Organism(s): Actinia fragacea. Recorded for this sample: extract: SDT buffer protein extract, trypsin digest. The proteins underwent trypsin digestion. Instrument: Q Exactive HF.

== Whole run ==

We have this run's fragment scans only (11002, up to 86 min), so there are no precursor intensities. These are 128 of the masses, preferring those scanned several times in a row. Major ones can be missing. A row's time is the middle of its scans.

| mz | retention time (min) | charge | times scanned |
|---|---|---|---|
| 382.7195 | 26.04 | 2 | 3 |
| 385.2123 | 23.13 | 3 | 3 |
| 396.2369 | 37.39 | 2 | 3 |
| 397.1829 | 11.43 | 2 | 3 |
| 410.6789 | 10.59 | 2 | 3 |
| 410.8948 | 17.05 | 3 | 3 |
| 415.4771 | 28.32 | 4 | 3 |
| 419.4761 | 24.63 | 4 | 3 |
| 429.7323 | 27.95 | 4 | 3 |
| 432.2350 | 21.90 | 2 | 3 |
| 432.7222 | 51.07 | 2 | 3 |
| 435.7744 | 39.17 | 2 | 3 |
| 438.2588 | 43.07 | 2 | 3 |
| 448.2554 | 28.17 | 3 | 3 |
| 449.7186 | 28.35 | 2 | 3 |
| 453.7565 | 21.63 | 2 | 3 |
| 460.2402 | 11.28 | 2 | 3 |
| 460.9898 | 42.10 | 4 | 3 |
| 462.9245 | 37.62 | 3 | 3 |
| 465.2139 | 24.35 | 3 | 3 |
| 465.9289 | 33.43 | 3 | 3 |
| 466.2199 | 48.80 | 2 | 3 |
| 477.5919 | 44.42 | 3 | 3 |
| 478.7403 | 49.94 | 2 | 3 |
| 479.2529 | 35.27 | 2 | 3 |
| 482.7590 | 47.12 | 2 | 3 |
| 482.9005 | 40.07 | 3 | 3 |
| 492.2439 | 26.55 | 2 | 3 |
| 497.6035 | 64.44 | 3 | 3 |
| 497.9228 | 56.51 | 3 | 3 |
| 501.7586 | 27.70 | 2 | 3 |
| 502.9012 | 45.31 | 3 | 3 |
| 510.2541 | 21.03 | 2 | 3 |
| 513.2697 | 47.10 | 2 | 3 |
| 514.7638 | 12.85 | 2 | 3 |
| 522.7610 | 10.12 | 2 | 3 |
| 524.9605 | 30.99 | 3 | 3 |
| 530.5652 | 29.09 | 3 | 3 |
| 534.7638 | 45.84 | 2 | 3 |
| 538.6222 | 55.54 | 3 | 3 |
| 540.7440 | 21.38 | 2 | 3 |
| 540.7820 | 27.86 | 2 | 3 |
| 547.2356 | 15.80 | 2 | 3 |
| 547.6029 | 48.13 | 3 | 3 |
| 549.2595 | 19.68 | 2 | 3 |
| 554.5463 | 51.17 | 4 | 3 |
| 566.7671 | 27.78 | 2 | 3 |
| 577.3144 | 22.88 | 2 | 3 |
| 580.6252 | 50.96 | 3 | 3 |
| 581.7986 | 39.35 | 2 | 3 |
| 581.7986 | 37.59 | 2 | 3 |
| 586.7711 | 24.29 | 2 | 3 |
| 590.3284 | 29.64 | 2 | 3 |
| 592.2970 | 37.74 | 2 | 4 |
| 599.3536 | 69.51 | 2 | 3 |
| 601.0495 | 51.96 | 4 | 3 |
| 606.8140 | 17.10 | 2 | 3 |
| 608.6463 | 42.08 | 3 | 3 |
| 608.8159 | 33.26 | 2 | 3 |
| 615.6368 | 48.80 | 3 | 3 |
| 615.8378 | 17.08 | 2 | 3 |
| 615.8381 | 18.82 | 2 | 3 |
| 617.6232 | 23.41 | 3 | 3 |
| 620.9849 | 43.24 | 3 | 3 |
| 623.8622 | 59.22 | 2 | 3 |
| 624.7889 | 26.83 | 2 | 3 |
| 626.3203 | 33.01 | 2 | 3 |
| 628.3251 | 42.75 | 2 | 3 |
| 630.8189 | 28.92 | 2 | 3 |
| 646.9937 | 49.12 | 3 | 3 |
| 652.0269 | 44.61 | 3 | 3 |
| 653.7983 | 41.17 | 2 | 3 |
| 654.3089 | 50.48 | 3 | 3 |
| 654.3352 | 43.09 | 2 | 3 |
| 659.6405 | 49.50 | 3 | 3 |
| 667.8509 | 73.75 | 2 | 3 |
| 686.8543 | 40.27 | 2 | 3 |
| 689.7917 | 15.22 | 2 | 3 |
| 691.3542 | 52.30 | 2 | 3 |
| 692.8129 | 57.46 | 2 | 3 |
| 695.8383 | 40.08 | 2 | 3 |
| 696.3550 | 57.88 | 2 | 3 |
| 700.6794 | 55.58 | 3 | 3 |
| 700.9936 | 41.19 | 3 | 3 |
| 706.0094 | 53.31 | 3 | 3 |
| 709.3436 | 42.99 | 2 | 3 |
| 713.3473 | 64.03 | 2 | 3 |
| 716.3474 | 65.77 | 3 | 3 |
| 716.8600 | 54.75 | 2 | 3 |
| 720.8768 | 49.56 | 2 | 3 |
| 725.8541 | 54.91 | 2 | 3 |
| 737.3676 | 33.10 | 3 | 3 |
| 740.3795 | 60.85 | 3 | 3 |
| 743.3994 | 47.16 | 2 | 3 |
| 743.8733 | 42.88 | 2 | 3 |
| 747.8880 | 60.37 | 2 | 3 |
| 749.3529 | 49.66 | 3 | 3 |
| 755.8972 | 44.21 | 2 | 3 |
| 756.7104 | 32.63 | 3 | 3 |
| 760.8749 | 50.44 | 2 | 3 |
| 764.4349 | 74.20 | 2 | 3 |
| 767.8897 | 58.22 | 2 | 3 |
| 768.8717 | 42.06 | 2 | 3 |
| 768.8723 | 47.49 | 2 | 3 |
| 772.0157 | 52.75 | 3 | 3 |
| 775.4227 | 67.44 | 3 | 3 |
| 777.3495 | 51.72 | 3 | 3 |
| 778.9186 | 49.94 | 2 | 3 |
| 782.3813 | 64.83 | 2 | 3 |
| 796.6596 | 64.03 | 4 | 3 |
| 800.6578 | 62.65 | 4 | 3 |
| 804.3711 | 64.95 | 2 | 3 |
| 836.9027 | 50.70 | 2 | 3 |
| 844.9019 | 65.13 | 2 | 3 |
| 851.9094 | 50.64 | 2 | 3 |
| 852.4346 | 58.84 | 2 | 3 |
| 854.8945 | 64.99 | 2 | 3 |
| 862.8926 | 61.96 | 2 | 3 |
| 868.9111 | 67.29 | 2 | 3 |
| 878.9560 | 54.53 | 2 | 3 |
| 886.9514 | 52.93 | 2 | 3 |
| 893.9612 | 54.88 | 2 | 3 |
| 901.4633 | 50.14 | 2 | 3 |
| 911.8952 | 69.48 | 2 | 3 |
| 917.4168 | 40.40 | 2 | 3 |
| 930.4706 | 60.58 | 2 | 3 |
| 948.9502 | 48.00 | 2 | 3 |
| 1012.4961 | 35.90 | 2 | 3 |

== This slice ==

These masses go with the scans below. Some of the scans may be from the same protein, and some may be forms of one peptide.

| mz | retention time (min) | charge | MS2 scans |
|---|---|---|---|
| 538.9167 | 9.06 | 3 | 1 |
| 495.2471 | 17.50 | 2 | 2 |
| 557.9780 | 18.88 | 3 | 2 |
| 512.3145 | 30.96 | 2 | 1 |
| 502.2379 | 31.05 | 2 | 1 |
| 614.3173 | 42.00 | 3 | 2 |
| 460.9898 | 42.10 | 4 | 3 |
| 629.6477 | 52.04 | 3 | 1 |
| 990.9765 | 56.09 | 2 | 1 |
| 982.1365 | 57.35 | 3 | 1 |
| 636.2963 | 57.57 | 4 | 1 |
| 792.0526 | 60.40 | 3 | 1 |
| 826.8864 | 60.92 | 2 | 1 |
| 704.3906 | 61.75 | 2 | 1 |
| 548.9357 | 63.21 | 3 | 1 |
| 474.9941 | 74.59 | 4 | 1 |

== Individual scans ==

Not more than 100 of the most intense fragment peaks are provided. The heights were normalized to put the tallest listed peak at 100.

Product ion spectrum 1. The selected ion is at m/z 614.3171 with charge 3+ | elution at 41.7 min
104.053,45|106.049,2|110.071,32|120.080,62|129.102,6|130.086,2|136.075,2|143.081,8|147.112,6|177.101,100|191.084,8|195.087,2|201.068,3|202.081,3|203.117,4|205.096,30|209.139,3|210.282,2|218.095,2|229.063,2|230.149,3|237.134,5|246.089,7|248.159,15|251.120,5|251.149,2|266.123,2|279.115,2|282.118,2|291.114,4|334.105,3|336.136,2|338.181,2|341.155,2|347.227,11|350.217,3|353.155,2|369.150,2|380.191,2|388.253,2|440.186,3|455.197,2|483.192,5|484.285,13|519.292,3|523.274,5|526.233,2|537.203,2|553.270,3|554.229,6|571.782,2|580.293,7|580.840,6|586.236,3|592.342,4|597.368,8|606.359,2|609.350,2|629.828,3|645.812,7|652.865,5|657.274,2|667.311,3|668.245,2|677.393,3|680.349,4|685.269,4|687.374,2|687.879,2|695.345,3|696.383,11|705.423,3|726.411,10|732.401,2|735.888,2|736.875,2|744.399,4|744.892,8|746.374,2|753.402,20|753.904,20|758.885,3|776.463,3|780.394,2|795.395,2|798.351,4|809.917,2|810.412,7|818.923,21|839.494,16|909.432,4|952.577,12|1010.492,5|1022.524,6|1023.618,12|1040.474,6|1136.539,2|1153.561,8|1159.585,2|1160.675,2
Matches:
- GFMNSSGHAILEIHVTK [99%]
Annotation:
mz,ion
104.053,Imm-M
110.071,Imm-H
120.080,Imm-F
129.102,y1-H2O
130.086,y1-NH3
147.112,y1
177.101,a2
195.087,internal GH
202.081,internal NS
205.096,b2
209.139,internal HV-CO
218.095,internal MN-CO
230.149,y2-H2O
237.134,internal HV
246.089,internal MN
248.159,y2
251.120,internal FM-CO
251.149,internal IH
266.123,internal GHA
279.115,internal FM
282.118,internal SGH
336.136,b3
338.181,internal HVT
347.227,y3
350.217,internal IHV
353.155,internal SGHA
369.150,internal SSGH
380.191,internal EIH
484.285,y4
580.840,y10 2+
597.368,y5
609.350,y11 2+
652.865,y12 2+
687.374,y13-H2O 2+
687.879,y13-H2O 2+ isotope
696.383,y13 2+
726.411,y6
744.399,y14-H2O 2+
744.892,y14-NH3 2+
753.402,y14 2+
753.904,y14 2+ isotope
809.917,y15-H2O 2+
810.412,y15-NH3 2+
818.923,y15 2+
839.494,y7
952.577,y8
1023.618,y9
1160.675,y10

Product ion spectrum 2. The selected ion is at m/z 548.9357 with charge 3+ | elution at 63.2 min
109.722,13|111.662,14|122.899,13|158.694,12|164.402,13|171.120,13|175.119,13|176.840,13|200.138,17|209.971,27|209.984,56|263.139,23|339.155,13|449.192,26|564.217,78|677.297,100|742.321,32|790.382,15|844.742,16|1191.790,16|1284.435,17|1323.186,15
Matches:
- SPGEIEELILDNC[Carbamidomethyl]R [90%]
Annotation:
mz,ion
175.119,y1
339.155,y5 2+
449.192,y3
564.217,y4
677.297,y5
742.321,b7
790.382,y6

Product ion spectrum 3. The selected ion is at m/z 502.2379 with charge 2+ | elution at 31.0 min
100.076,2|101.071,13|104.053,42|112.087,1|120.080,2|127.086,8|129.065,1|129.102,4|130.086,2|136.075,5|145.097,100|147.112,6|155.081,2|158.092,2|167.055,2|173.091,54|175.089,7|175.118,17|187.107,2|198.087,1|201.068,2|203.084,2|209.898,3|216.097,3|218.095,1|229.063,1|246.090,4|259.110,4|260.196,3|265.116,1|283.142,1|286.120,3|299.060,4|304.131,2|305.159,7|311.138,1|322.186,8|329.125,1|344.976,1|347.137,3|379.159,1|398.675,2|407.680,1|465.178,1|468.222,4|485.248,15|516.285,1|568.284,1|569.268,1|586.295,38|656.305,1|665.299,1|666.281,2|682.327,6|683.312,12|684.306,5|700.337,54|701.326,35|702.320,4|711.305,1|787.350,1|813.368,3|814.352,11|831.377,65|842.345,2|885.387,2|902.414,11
Matches:
- TAMNTYFR [99%]
Annotation:
mz,ion
104.053,Imm-M
112.087,Imm-R-NH3
120.080,Imm-F
136.075,Imm-Y
145.097,a2
155.081,b2-H2O
158.092,y1-NH3
173.091,b2
175.089,internal AM-CO
175.118,y1
198.087,internal NT-H2O
203.084,internal AM
216.097,internal NT
218.095,internal MN-CO
246.090,internal MN
265.116,internal TY
283.142,internal YF-CO
286.120,b3-H2O
304.131,b3
305.159,y2-NH3
311.138,internal YF
322.186,y2
329.125,internal MNT-H2O
347.137,internal MNT
379.159,internal NTY
407.680,y6-NH3 2+
468.222,y3-NH3
485.248,y3
568.284,y4-H2O
569.268,y4-NH3
586.295,y4
682.327,y5-H2O
683.312,y5-NH3
700.337,y5
813.368,y6-H2O
814.352,y6-NH3
831.377,y6
885.387,y7-NH3
902.414,y7

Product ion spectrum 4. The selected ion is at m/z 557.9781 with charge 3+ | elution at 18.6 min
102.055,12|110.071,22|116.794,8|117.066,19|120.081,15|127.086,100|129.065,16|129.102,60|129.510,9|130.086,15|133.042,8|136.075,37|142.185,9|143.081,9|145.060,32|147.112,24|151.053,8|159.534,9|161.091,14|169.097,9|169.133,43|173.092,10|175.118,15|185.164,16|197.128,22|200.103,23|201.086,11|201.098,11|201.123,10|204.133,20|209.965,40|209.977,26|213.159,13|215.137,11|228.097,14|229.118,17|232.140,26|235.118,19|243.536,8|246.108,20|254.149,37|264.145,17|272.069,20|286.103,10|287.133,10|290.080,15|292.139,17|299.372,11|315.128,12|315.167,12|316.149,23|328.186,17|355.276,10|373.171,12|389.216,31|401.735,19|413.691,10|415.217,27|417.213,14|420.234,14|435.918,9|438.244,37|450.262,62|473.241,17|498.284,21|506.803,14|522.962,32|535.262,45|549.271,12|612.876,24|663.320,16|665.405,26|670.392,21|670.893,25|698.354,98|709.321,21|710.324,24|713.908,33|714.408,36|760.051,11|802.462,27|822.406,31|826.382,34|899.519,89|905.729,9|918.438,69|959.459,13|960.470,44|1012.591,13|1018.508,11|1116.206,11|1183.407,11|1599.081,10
Matches:
- SGTSDIVLPHKVPHGK [99%]
Annotation:
mz,ion
110.071,Imm-H
117.066,a2
129.102,y1-H2O
130.086,y1-NH3
145.060,b2
147.112,y1
204.133,y2
228.097,b3-H2O
246.108,b3
292.139,internal PHG
315.128,b4-H2O
316.149,internal SDI
328.186,internal DIV
401.735,y7 2+
415.217,internal SDIV
420.234,y4-H2O
438.244,y4
450.262,y8 2+
498.284,y9-NH3 2+
506.803,y9 2+
612.876,y11 2+
665.405,y6
670.392,y12 2+
670.893,y12 2+ isotope
713.908,y13 2+
714.408,y13 2+ isotope
802.462,y7
899.519,y8
1012.591,y9

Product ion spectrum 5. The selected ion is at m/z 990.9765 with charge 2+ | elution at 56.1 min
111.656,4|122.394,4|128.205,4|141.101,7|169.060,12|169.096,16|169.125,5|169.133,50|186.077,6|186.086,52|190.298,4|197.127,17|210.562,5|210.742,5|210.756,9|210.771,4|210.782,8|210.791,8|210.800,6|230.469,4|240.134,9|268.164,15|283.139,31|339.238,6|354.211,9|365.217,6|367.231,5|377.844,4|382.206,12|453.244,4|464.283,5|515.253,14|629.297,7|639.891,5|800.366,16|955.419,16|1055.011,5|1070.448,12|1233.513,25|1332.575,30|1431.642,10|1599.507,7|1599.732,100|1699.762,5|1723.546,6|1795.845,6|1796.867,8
Matches:
- GQPVPAVVYDYYNPENR [99%]
Annotation:
mz,ion
141.101,internal PA-CO
169.060,b2-NH3
169.096,internal PA
169.133,internal PV-CO
186.086,b2
197.127,internal PV
268.164,internal VPA
283.139,b3
354.211,a4
365.217,internal PVPA
367.231,internal VPAV
382.206,b4
464.283,internal PVPAV
515.253,y4
629.297,y5
800.366,y13 2+
955.419,y7
1070.448,y8
1233.513,y9
1332.575,y10
1431.642,y11
1599.732,y13
1795.845,y15

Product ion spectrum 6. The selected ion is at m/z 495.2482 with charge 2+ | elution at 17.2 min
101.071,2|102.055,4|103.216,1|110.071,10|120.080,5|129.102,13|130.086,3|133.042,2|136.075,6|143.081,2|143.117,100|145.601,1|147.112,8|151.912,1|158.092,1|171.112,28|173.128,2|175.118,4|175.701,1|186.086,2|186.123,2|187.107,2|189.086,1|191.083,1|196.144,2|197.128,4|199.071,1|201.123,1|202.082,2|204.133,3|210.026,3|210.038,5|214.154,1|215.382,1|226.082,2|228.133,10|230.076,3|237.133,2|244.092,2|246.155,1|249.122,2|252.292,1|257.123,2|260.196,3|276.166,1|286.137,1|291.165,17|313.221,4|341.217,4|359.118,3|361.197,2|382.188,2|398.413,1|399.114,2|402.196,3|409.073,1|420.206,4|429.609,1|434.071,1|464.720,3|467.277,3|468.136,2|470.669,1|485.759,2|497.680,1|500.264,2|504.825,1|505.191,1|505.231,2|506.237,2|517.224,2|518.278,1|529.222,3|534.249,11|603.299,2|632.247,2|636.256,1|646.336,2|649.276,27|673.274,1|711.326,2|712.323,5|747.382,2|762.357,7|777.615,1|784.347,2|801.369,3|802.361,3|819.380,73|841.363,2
Matches:
- AVGIDNESGK [99%]
Annotation:
mz,ion
102.055,Imm-E
129.102,y1-H2O
130.086,y1-NH3
143.117,a2
147.112,y1
171.112,b2
186.123,y2-H2O
187.107,y2-NH3
202.082,internal DN-CO
204.133,y2
226.082,internal NE-H2O
228.133,b3
230.076,internal DN
244.092,internal NE
286.137,internal GID
291.165,y3
313.221,a4
341.217,b4
359.118,internal DNE
402.196,y4-H2O
420.206,y4
517.224,y5-NH3
534.249,y5
632.247,y6-NH3
649.276,y6
762.357,y7
801.369,y8-H2O
802.361,y8-NH3
819.380,y8

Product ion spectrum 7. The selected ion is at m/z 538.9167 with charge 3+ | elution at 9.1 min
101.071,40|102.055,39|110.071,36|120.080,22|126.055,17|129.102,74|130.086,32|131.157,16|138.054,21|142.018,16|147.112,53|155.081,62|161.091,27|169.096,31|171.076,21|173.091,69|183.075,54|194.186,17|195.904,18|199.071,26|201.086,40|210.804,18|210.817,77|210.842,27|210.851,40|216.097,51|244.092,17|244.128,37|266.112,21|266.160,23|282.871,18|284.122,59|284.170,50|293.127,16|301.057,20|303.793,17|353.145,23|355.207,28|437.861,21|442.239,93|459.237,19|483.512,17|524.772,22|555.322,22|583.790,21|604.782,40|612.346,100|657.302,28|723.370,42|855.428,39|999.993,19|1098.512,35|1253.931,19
Matches:
- EATSQENDQGISAHK [99%]
Annotation:
mz,ion
101.071,Imm-Q
102.055,a1
110.071,Imm-H
129.102,y1-H2O
130.086,y1-NH3
147.112,y1
173.091,a2
183.075,b2-H2O
201.086,b2
216.097,internal SQ
244.092,internal EN
266.160,y2-H2O
284.122,b3-H2O
284.170,y2
355.207,y3
442.239,y4
555.322,y5
604.782,y11-H2O 2+
612.346,y6
657.302,y12 2+
723.370,y7-NH3
855.428,y8
1098.512,y10

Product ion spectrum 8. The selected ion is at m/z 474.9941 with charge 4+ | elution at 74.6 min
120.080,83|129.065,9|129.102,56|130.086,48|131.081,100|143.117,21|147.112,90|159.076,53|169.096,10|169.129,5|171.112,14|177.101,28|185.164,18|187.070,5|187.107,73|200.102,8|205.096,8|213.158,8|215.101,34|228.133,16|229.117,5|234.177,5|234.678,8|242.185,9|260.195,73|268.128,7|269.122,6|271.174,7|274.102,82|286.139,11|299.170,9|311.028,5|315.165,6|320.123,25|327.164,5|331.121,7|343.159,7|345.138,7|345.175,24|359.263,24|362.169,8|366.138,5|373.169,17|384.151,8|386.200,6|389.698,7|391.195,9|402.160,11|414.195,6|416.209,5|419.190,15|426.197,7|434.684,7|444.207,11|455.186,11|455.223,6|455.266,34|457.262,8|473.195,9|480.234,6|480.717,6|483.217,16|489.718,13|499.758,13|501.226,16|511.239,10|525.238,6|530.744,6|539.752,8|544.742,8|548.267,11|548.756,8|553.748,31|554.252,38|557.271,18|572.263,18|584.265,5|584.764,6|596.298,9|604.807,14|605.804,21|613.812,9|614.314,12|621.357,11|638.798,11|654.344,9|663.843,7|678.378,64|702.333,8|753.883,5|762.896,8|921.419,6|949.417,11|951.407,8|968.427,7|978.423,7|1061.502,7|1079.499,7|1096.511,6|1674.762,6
Matches:
- SADVAGAVIDGAGLGFDVLK with a sodium ion in place of a proton (+21.982 Da) (unlocalised) [90%]
Annotation:
mz,ion
120.080,Imm-F
129.065,internal AG
129.102,y1-H2O
130.086,y1-NH3
131.081,a2
143.117,internal VA-CO
147.112,y1
159.076,b2
171.112,internal VA
177.101,internal GF-CO
185.164,internal VI-CO
187.070,internal AD
187.107,internal DV-CO
200.102,internal AGA
205.096,internal GF
213.158,internal VI
215.101,internal DV
228.133,internal VAG
242.185,y2-H2O
260.195,y2
274.102,b3
286.139,internal ADV
299.170,internal VAGA
320.123,internal GFD
343.159,internal DVAG
345.175,a4
359.263,y3
362.169,internal FDV
373.169,b4
416.209,a5
419.190,internal GFDV
426.197,b5-H2O
444.207,b5
457.262,y4-NH3
483.217,b6-H2O
501.226,b6
548.267,y11-H2O 2+
554.252,b7-H2O
572.263,b7
621.357,y5
654.344,y13-H2O 2+
678.378,y6
762.896,y16 2+
921.419,b10

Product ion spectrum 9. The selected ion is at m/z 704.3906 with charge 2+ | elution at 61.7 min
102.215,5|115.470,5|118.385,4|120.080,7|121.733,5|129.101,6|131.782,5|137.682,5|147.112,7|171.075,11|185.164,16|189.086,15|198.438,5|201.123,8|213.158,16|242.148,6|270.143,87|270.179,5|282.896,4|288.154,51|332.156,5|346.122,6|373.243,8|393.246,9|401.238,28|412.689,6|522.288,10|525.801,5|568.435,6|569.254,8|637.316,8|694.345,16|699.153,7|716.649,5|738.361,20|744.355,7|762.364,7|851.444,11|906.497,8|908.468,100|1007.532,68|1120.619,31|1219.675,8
Matches:
- STVIVGLTDEFVK [99%]
Annotation:
mz,ion
120.080,Imm-F
129.101,y1-H2O
147.112,y1
171.075,b2-H2O
185.164,internal VI-CO
189.086,b2
201.123,internal TV
213.158,internal VI
270.143,b3-H2O
270.179,internal IVG
288.154,b3
346.122,internal TDE
373.243,a4
393.246,y3
401.238,b4
522.288,y4
637.316,y5
738.361,y6
851.444,y7
908.468,y8
1007.532,y9
1120.619,y10
1219.675,y11

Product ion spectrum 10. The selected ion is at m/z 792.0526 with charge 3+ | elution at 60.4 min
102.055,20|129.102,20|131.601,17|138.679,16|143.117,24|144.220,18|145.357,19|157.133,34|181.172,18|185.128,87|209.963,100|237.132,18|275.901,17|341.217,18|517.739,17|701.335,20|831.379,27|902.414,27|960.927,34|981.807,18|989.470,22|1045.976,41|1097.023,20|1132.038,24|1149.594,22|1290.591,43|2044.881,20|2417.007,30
Matches:
- IAVGIDNESGKTWTAMNTYFR [90%]
Annotation:
mz,ion
102.055,Imm-E
157.133,a2
185.128,b2
341.217,b4
701.335,y11-NH3 2+
831.379,y6
902.414,y7
960.927,y16 2+
1045.976,y18 2+
1290.591,y10

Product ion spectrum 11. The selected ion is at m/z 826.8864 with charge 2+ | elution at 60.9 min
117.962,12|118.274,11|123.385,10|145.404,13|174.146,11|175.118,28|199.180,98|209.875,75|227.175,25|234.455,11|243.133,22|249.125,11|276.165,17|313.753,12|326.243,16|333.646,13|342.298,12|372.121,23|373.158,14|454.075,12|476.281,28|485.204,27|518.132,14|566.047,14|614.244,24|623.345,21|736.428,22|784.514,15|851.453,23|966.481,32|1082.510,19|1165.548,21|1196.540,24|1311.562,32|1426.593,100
Matches:
- ILDDDDDDLFTVTR [99%]
Annotation:
mz,ion
175.118,y1
199.180,a2
227.175,b2
276.165,y2
476.281,y4
623.345,y5
736.428,y6
851.453,y7
966.481,y8
1196.540,y10
1311.562,y11
1426.593,y12

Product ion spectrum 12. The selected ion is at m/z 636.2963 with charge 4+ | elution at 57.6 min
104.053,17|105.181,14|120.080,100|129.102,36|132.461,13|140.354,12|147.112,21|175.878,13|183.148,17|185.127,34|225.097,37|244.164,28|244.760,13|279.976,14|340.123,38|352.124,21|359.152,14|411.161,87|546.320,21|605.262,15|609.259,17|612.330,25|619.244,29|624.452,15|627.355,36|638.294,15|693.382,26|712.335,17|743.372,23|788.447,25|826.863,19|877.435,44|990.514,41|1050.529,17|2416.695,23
Matches:
- TKDPLGMFDDNEEEDLFSSKPK [90%]
Annotation:
mz,ion
104.053,Imm-M
120.080,Imm-F
129.102,y1-H2O
147.112,y1
244.164,y2
546.320,y5
609.259,b11-NH3 2+
612.330,b6
693.382,y6
743.372,b7
826.863,y14 2+
1050.529,y9

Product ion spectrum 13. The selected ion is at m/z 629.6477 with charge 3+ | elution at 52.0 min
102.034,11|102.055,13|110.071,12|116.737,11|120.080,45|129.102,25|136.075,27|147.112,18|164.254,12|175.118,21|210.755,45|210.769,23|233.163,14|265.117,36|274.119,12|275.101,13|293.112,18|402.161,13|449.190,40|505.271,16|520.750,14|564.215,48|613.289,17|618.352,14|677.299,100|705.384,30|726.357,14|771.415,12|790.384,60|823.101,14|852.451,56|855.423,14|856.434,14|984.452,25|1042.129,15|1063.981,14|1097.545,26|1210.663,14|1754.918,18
Relative to scan 2, this peptide measures about 242.14 Da heavier. Recurring here: that scan's y1, y3, y4, y5 and y6. Moved by the same mass: that scan's b7 to 984.452 (b9 here).
Matches:
- NKSPGEIEELILDNC[Carbamidomethyl]R [99%]
Annotation:
mz,ion
102.055,Imm-E
175.118,y1
449.190,y3
564.215,y4
613.289,b6
677.299,y5
790.384,y6
855.423,b8
856.434,b8 isotope
984.452,b9
1097.545,b10

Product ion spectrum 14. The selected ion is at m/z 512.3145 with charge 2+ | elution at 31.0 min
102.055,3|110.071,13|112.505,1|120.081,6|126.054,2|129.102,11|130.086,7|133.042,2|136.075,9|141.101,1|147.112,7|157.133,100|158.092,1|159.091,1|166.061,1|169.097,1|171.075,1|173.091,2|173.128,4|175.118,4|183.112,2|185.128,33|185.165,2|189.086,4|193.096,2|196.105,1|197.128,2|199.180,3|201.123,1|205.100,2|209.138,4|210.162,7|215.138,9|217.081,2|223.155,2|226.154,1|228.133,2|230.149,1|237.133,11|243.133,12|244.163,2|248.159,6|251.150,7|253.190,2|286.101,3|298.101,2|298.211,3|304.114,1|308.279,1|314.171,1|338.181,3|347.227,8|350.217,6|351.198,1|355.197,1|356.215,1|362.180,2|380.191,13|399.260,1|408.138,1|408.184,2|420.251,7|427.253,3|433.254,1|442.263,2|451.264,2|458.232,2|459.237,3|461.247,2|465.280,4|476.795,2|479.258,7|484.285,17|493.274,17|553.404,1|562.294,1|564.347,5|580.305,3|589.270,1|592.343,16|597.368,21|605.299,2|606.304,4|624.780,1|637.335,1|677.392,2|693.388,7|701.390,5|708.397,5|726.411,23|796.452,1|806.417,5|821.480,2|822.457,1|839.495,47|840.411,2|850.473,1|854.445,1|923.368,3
Relative to scan 1, the neutral mass is about 817.32 Da lighter. The peaks in common include scan 1's y1, y2, y3, y4, y5, y6 and y7.
Matches:
- AILEIHVTK [99%]
Annotation:
mz,ion
102.055,Imm-E
110.071,Imm-H
129.102,y1-H2O
130.086,y1-NH3
147.112,y1
157.133,a2
173.128,internal VT-CO
183.112,internal VT-H2O
185.128,b2
201.123,internal VT
209.138,internal HV-CO
215.138,internal LE-CO
223.155,internal IH-CO
230.149,y2-H2O
237.133,internal HV
243.133,internal LE
248.159,y2
251.150,internal IH
298.211,b3
338.181,internal HVT
347.227,y3
350.217,internal IHV
355.197,y6-NH3 2+
356.215,internal ILE
362.180,internal EIH-H2O
380.191,internal EIH
399.260,a4
420.251,y7 2+
427.253,b4
451.264,internal IHVT
476.795,y8 2+
479.258,internal EIHV
484.285,y4
493.274,internal LEIH
597.368,y5
677.392,b6
708.397,y6-H2O
726.411,y6
821.480,y7-H2O
839.495,y7

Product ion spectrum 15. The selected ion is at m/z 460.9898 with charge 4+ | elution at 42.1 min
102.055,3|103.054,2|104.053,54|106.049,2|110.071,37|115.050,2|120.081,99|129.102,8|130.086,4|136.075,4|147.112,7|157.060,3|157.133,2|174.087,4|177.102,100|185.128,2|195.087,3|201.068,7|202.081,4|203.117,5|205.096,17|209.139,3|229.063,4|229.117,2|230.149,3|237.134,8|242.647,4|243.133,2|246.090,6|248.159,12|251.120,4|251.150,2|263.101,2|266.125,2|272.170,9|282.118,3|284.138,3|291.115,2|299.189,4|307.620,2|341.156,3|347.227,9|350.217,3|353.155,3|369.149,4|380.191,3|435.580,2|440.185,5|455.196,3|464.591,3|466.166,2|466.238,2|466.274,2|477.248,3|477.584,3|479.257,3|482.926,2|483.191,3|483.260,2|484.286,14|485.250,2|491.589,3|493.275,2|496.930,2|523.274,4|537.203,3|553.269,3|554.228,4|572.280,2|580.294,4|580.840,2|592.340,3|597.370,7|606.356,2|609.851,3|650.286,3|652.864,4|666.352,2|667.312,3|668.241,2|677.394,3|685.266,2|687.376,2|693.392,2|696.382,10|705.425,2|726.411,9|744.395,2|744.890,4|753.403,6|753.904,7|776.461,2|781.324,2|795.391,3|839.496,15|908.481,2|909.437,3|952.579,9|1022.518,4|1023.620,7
The same neutral mass as scan 1, at another charge and at about the same time. The peaks in common include scan 1's y6, y7, y8, y9, y10 2+, y12 2+, y13 2+ and y14 2+.
Matches:
- GFMNSSGHAILEIHVTK [99%]
Annotation:
mz,ion
102.055,Imm-E
104.053,Imm-M
110.071,Imm-H
120.081,Imm-F
129.102,y1-H2O
130.086,y1-NH3
147.112,y1
157.133,internal AI-CO
174.087,internal NS-CO
177.102,a2
185.128,internal AI
195.087,internal GH
202.081,internal NS
205.096,b2
209.139,internal HV-CO
230.149,y2-H2O
237.134,internal HV
242.647,y4 2+
243.133,internal LE
246.090,internal MN
248.159,y2
251.150,internal IH
266.125,internal GHA
282.118,internal SGH
299.189,y5 2+
347.227,y3
350.217,internal IHV
353.155,internal SGHA
369.149,internal SSGH
380.191,internal EIH
435.580,y12 3+
464.591,y13 3+
466.274,y4-H2O
479.257,internal EIHV
484.286,y4
493.275,internal LEIH
580.840,y10 2+
597.370,y5
652.864,y12 2+
687.376,y13-H2O 2+
696.382,y13 2+
726.411,y6
744.395,y14-H2O 2+
744.890,y14-NH3 2+
753.403,y14 2+
753.904,y14 2+ isotope
839.496,y7
952.579,y8
1023.620,y9

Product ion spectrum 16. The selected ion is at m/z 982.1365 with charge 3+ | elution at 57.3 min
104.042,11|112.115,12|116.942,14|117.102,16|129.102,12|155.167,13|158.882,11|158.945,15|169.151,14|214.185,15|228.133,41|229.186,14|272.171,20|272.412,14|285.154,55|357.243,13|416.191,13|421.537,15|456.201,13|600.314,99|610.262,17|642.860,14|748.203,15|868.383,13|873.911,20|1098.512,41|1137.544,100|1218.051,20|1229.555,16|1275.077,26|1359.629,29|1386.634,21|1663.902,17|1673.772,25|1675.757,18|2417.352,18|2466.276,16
Matches: no peptide assigned

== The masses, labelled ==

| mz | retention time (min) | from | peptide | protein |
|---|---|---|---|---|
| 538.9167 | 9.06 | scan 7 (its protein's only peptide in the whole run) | EATSQENDQGISAHK | peptidylprolyl isomerase (A0A6P8J4C0) (rests on one peptide) |
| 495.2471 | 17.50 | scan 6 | AVGIDNESGK | DELTA-actitoxin-Afr1a (B9W5G6) |
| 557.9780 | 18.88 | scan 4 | SGTSDIVLPHKVPHGK | a variant or close relative of DELTA-actitoxin-Afr1a (B9W5G6) |
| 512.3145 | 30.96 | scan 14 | AILEIHVTK | DELTA-actitoxin-Afr1a (B9W5G6) |
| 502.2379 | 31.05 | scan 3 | TAMNTYFR | DELTA-actitoxin-Afr1a (B9W5G6) |
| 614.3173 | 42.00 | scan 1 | GFMNSSGHAILEIHVTK | DELTA-actitoxin-Afr1a (B9W5G6) |
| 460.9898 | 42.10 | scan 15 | GFMNSSGHAILEIHVTK | DELTA-actitoxin-Afr1a (B9W5G6) |
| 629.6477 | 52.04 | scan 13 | NKSPGEIEELILDNC[Carbamidomethyl]R | Acidic leucine-rich nuclear phosphoprotein 32 family member B-like (A0A6P8HDY6) |
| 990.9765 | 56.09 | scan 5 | GQPVPAVVYDYYNPENR | CD109 antigen (A0A6P8I7L3) |
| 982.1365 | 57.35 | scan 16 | unknown | - |
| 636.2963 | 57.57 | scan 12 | TKDPLGMFDDNEEEDLFSSKPK | WASH complex subunit 2-like (A0A6P8HXF4) |
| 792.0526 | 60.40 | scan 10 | IAVGIDNESGKTWTAMNTYFR | DELTA-actitoxin-Afr1a (B9W5G6) |
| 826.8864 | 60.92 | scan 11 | ILDDDDDDLFTVTR | WASH complex subunit 2-like (A0A6P8HXF4) |
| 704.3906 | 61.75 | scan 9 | STVIVGLTDEFVK | Acidic leucine-rich nuclear phosphoprotein 32 family member B-like (A0A6P8HDY6) |
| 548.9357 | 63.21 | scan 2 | SPGEIEELILDNC[Carbamidomethyl]R | Acidic leucine-rich nuclear phosphoprotein 32 family member B-like (A0A6P8HDY6) |
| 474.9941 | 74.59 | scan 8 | SADVAGAVIDGAGLGFDVLK + a sodium ion in place of a proton (+21.982 Da) (site open) | DELTA-actitoxin-Afr1a (B9W5G6) |

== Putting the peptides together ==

- Scans 1, 3, 4, 6, 8, 10, 14 and 15: 7 peptides of DELTA-actitoxin-Afr1a (B9W5G6, Actinia fragacea) or of its close relatives.
- Scans 2, 9 and 13: 3 peptides of Acidic leucine-rich nuclear phosphoprotein 32 family member B-like (LOC116288169, A0A6P8HDY6, Actinia tenebrosa). These scans cover residues 11-39 of its 299 residues.
- Scans 11 and 12: 2 peptides of WASH complex subunit 2-like (LOC116293910, A0A6P8HXF4, Actinia tenebrosa). These scans cover residues 1102-1123 and 1540-1553 of its 1659 residues.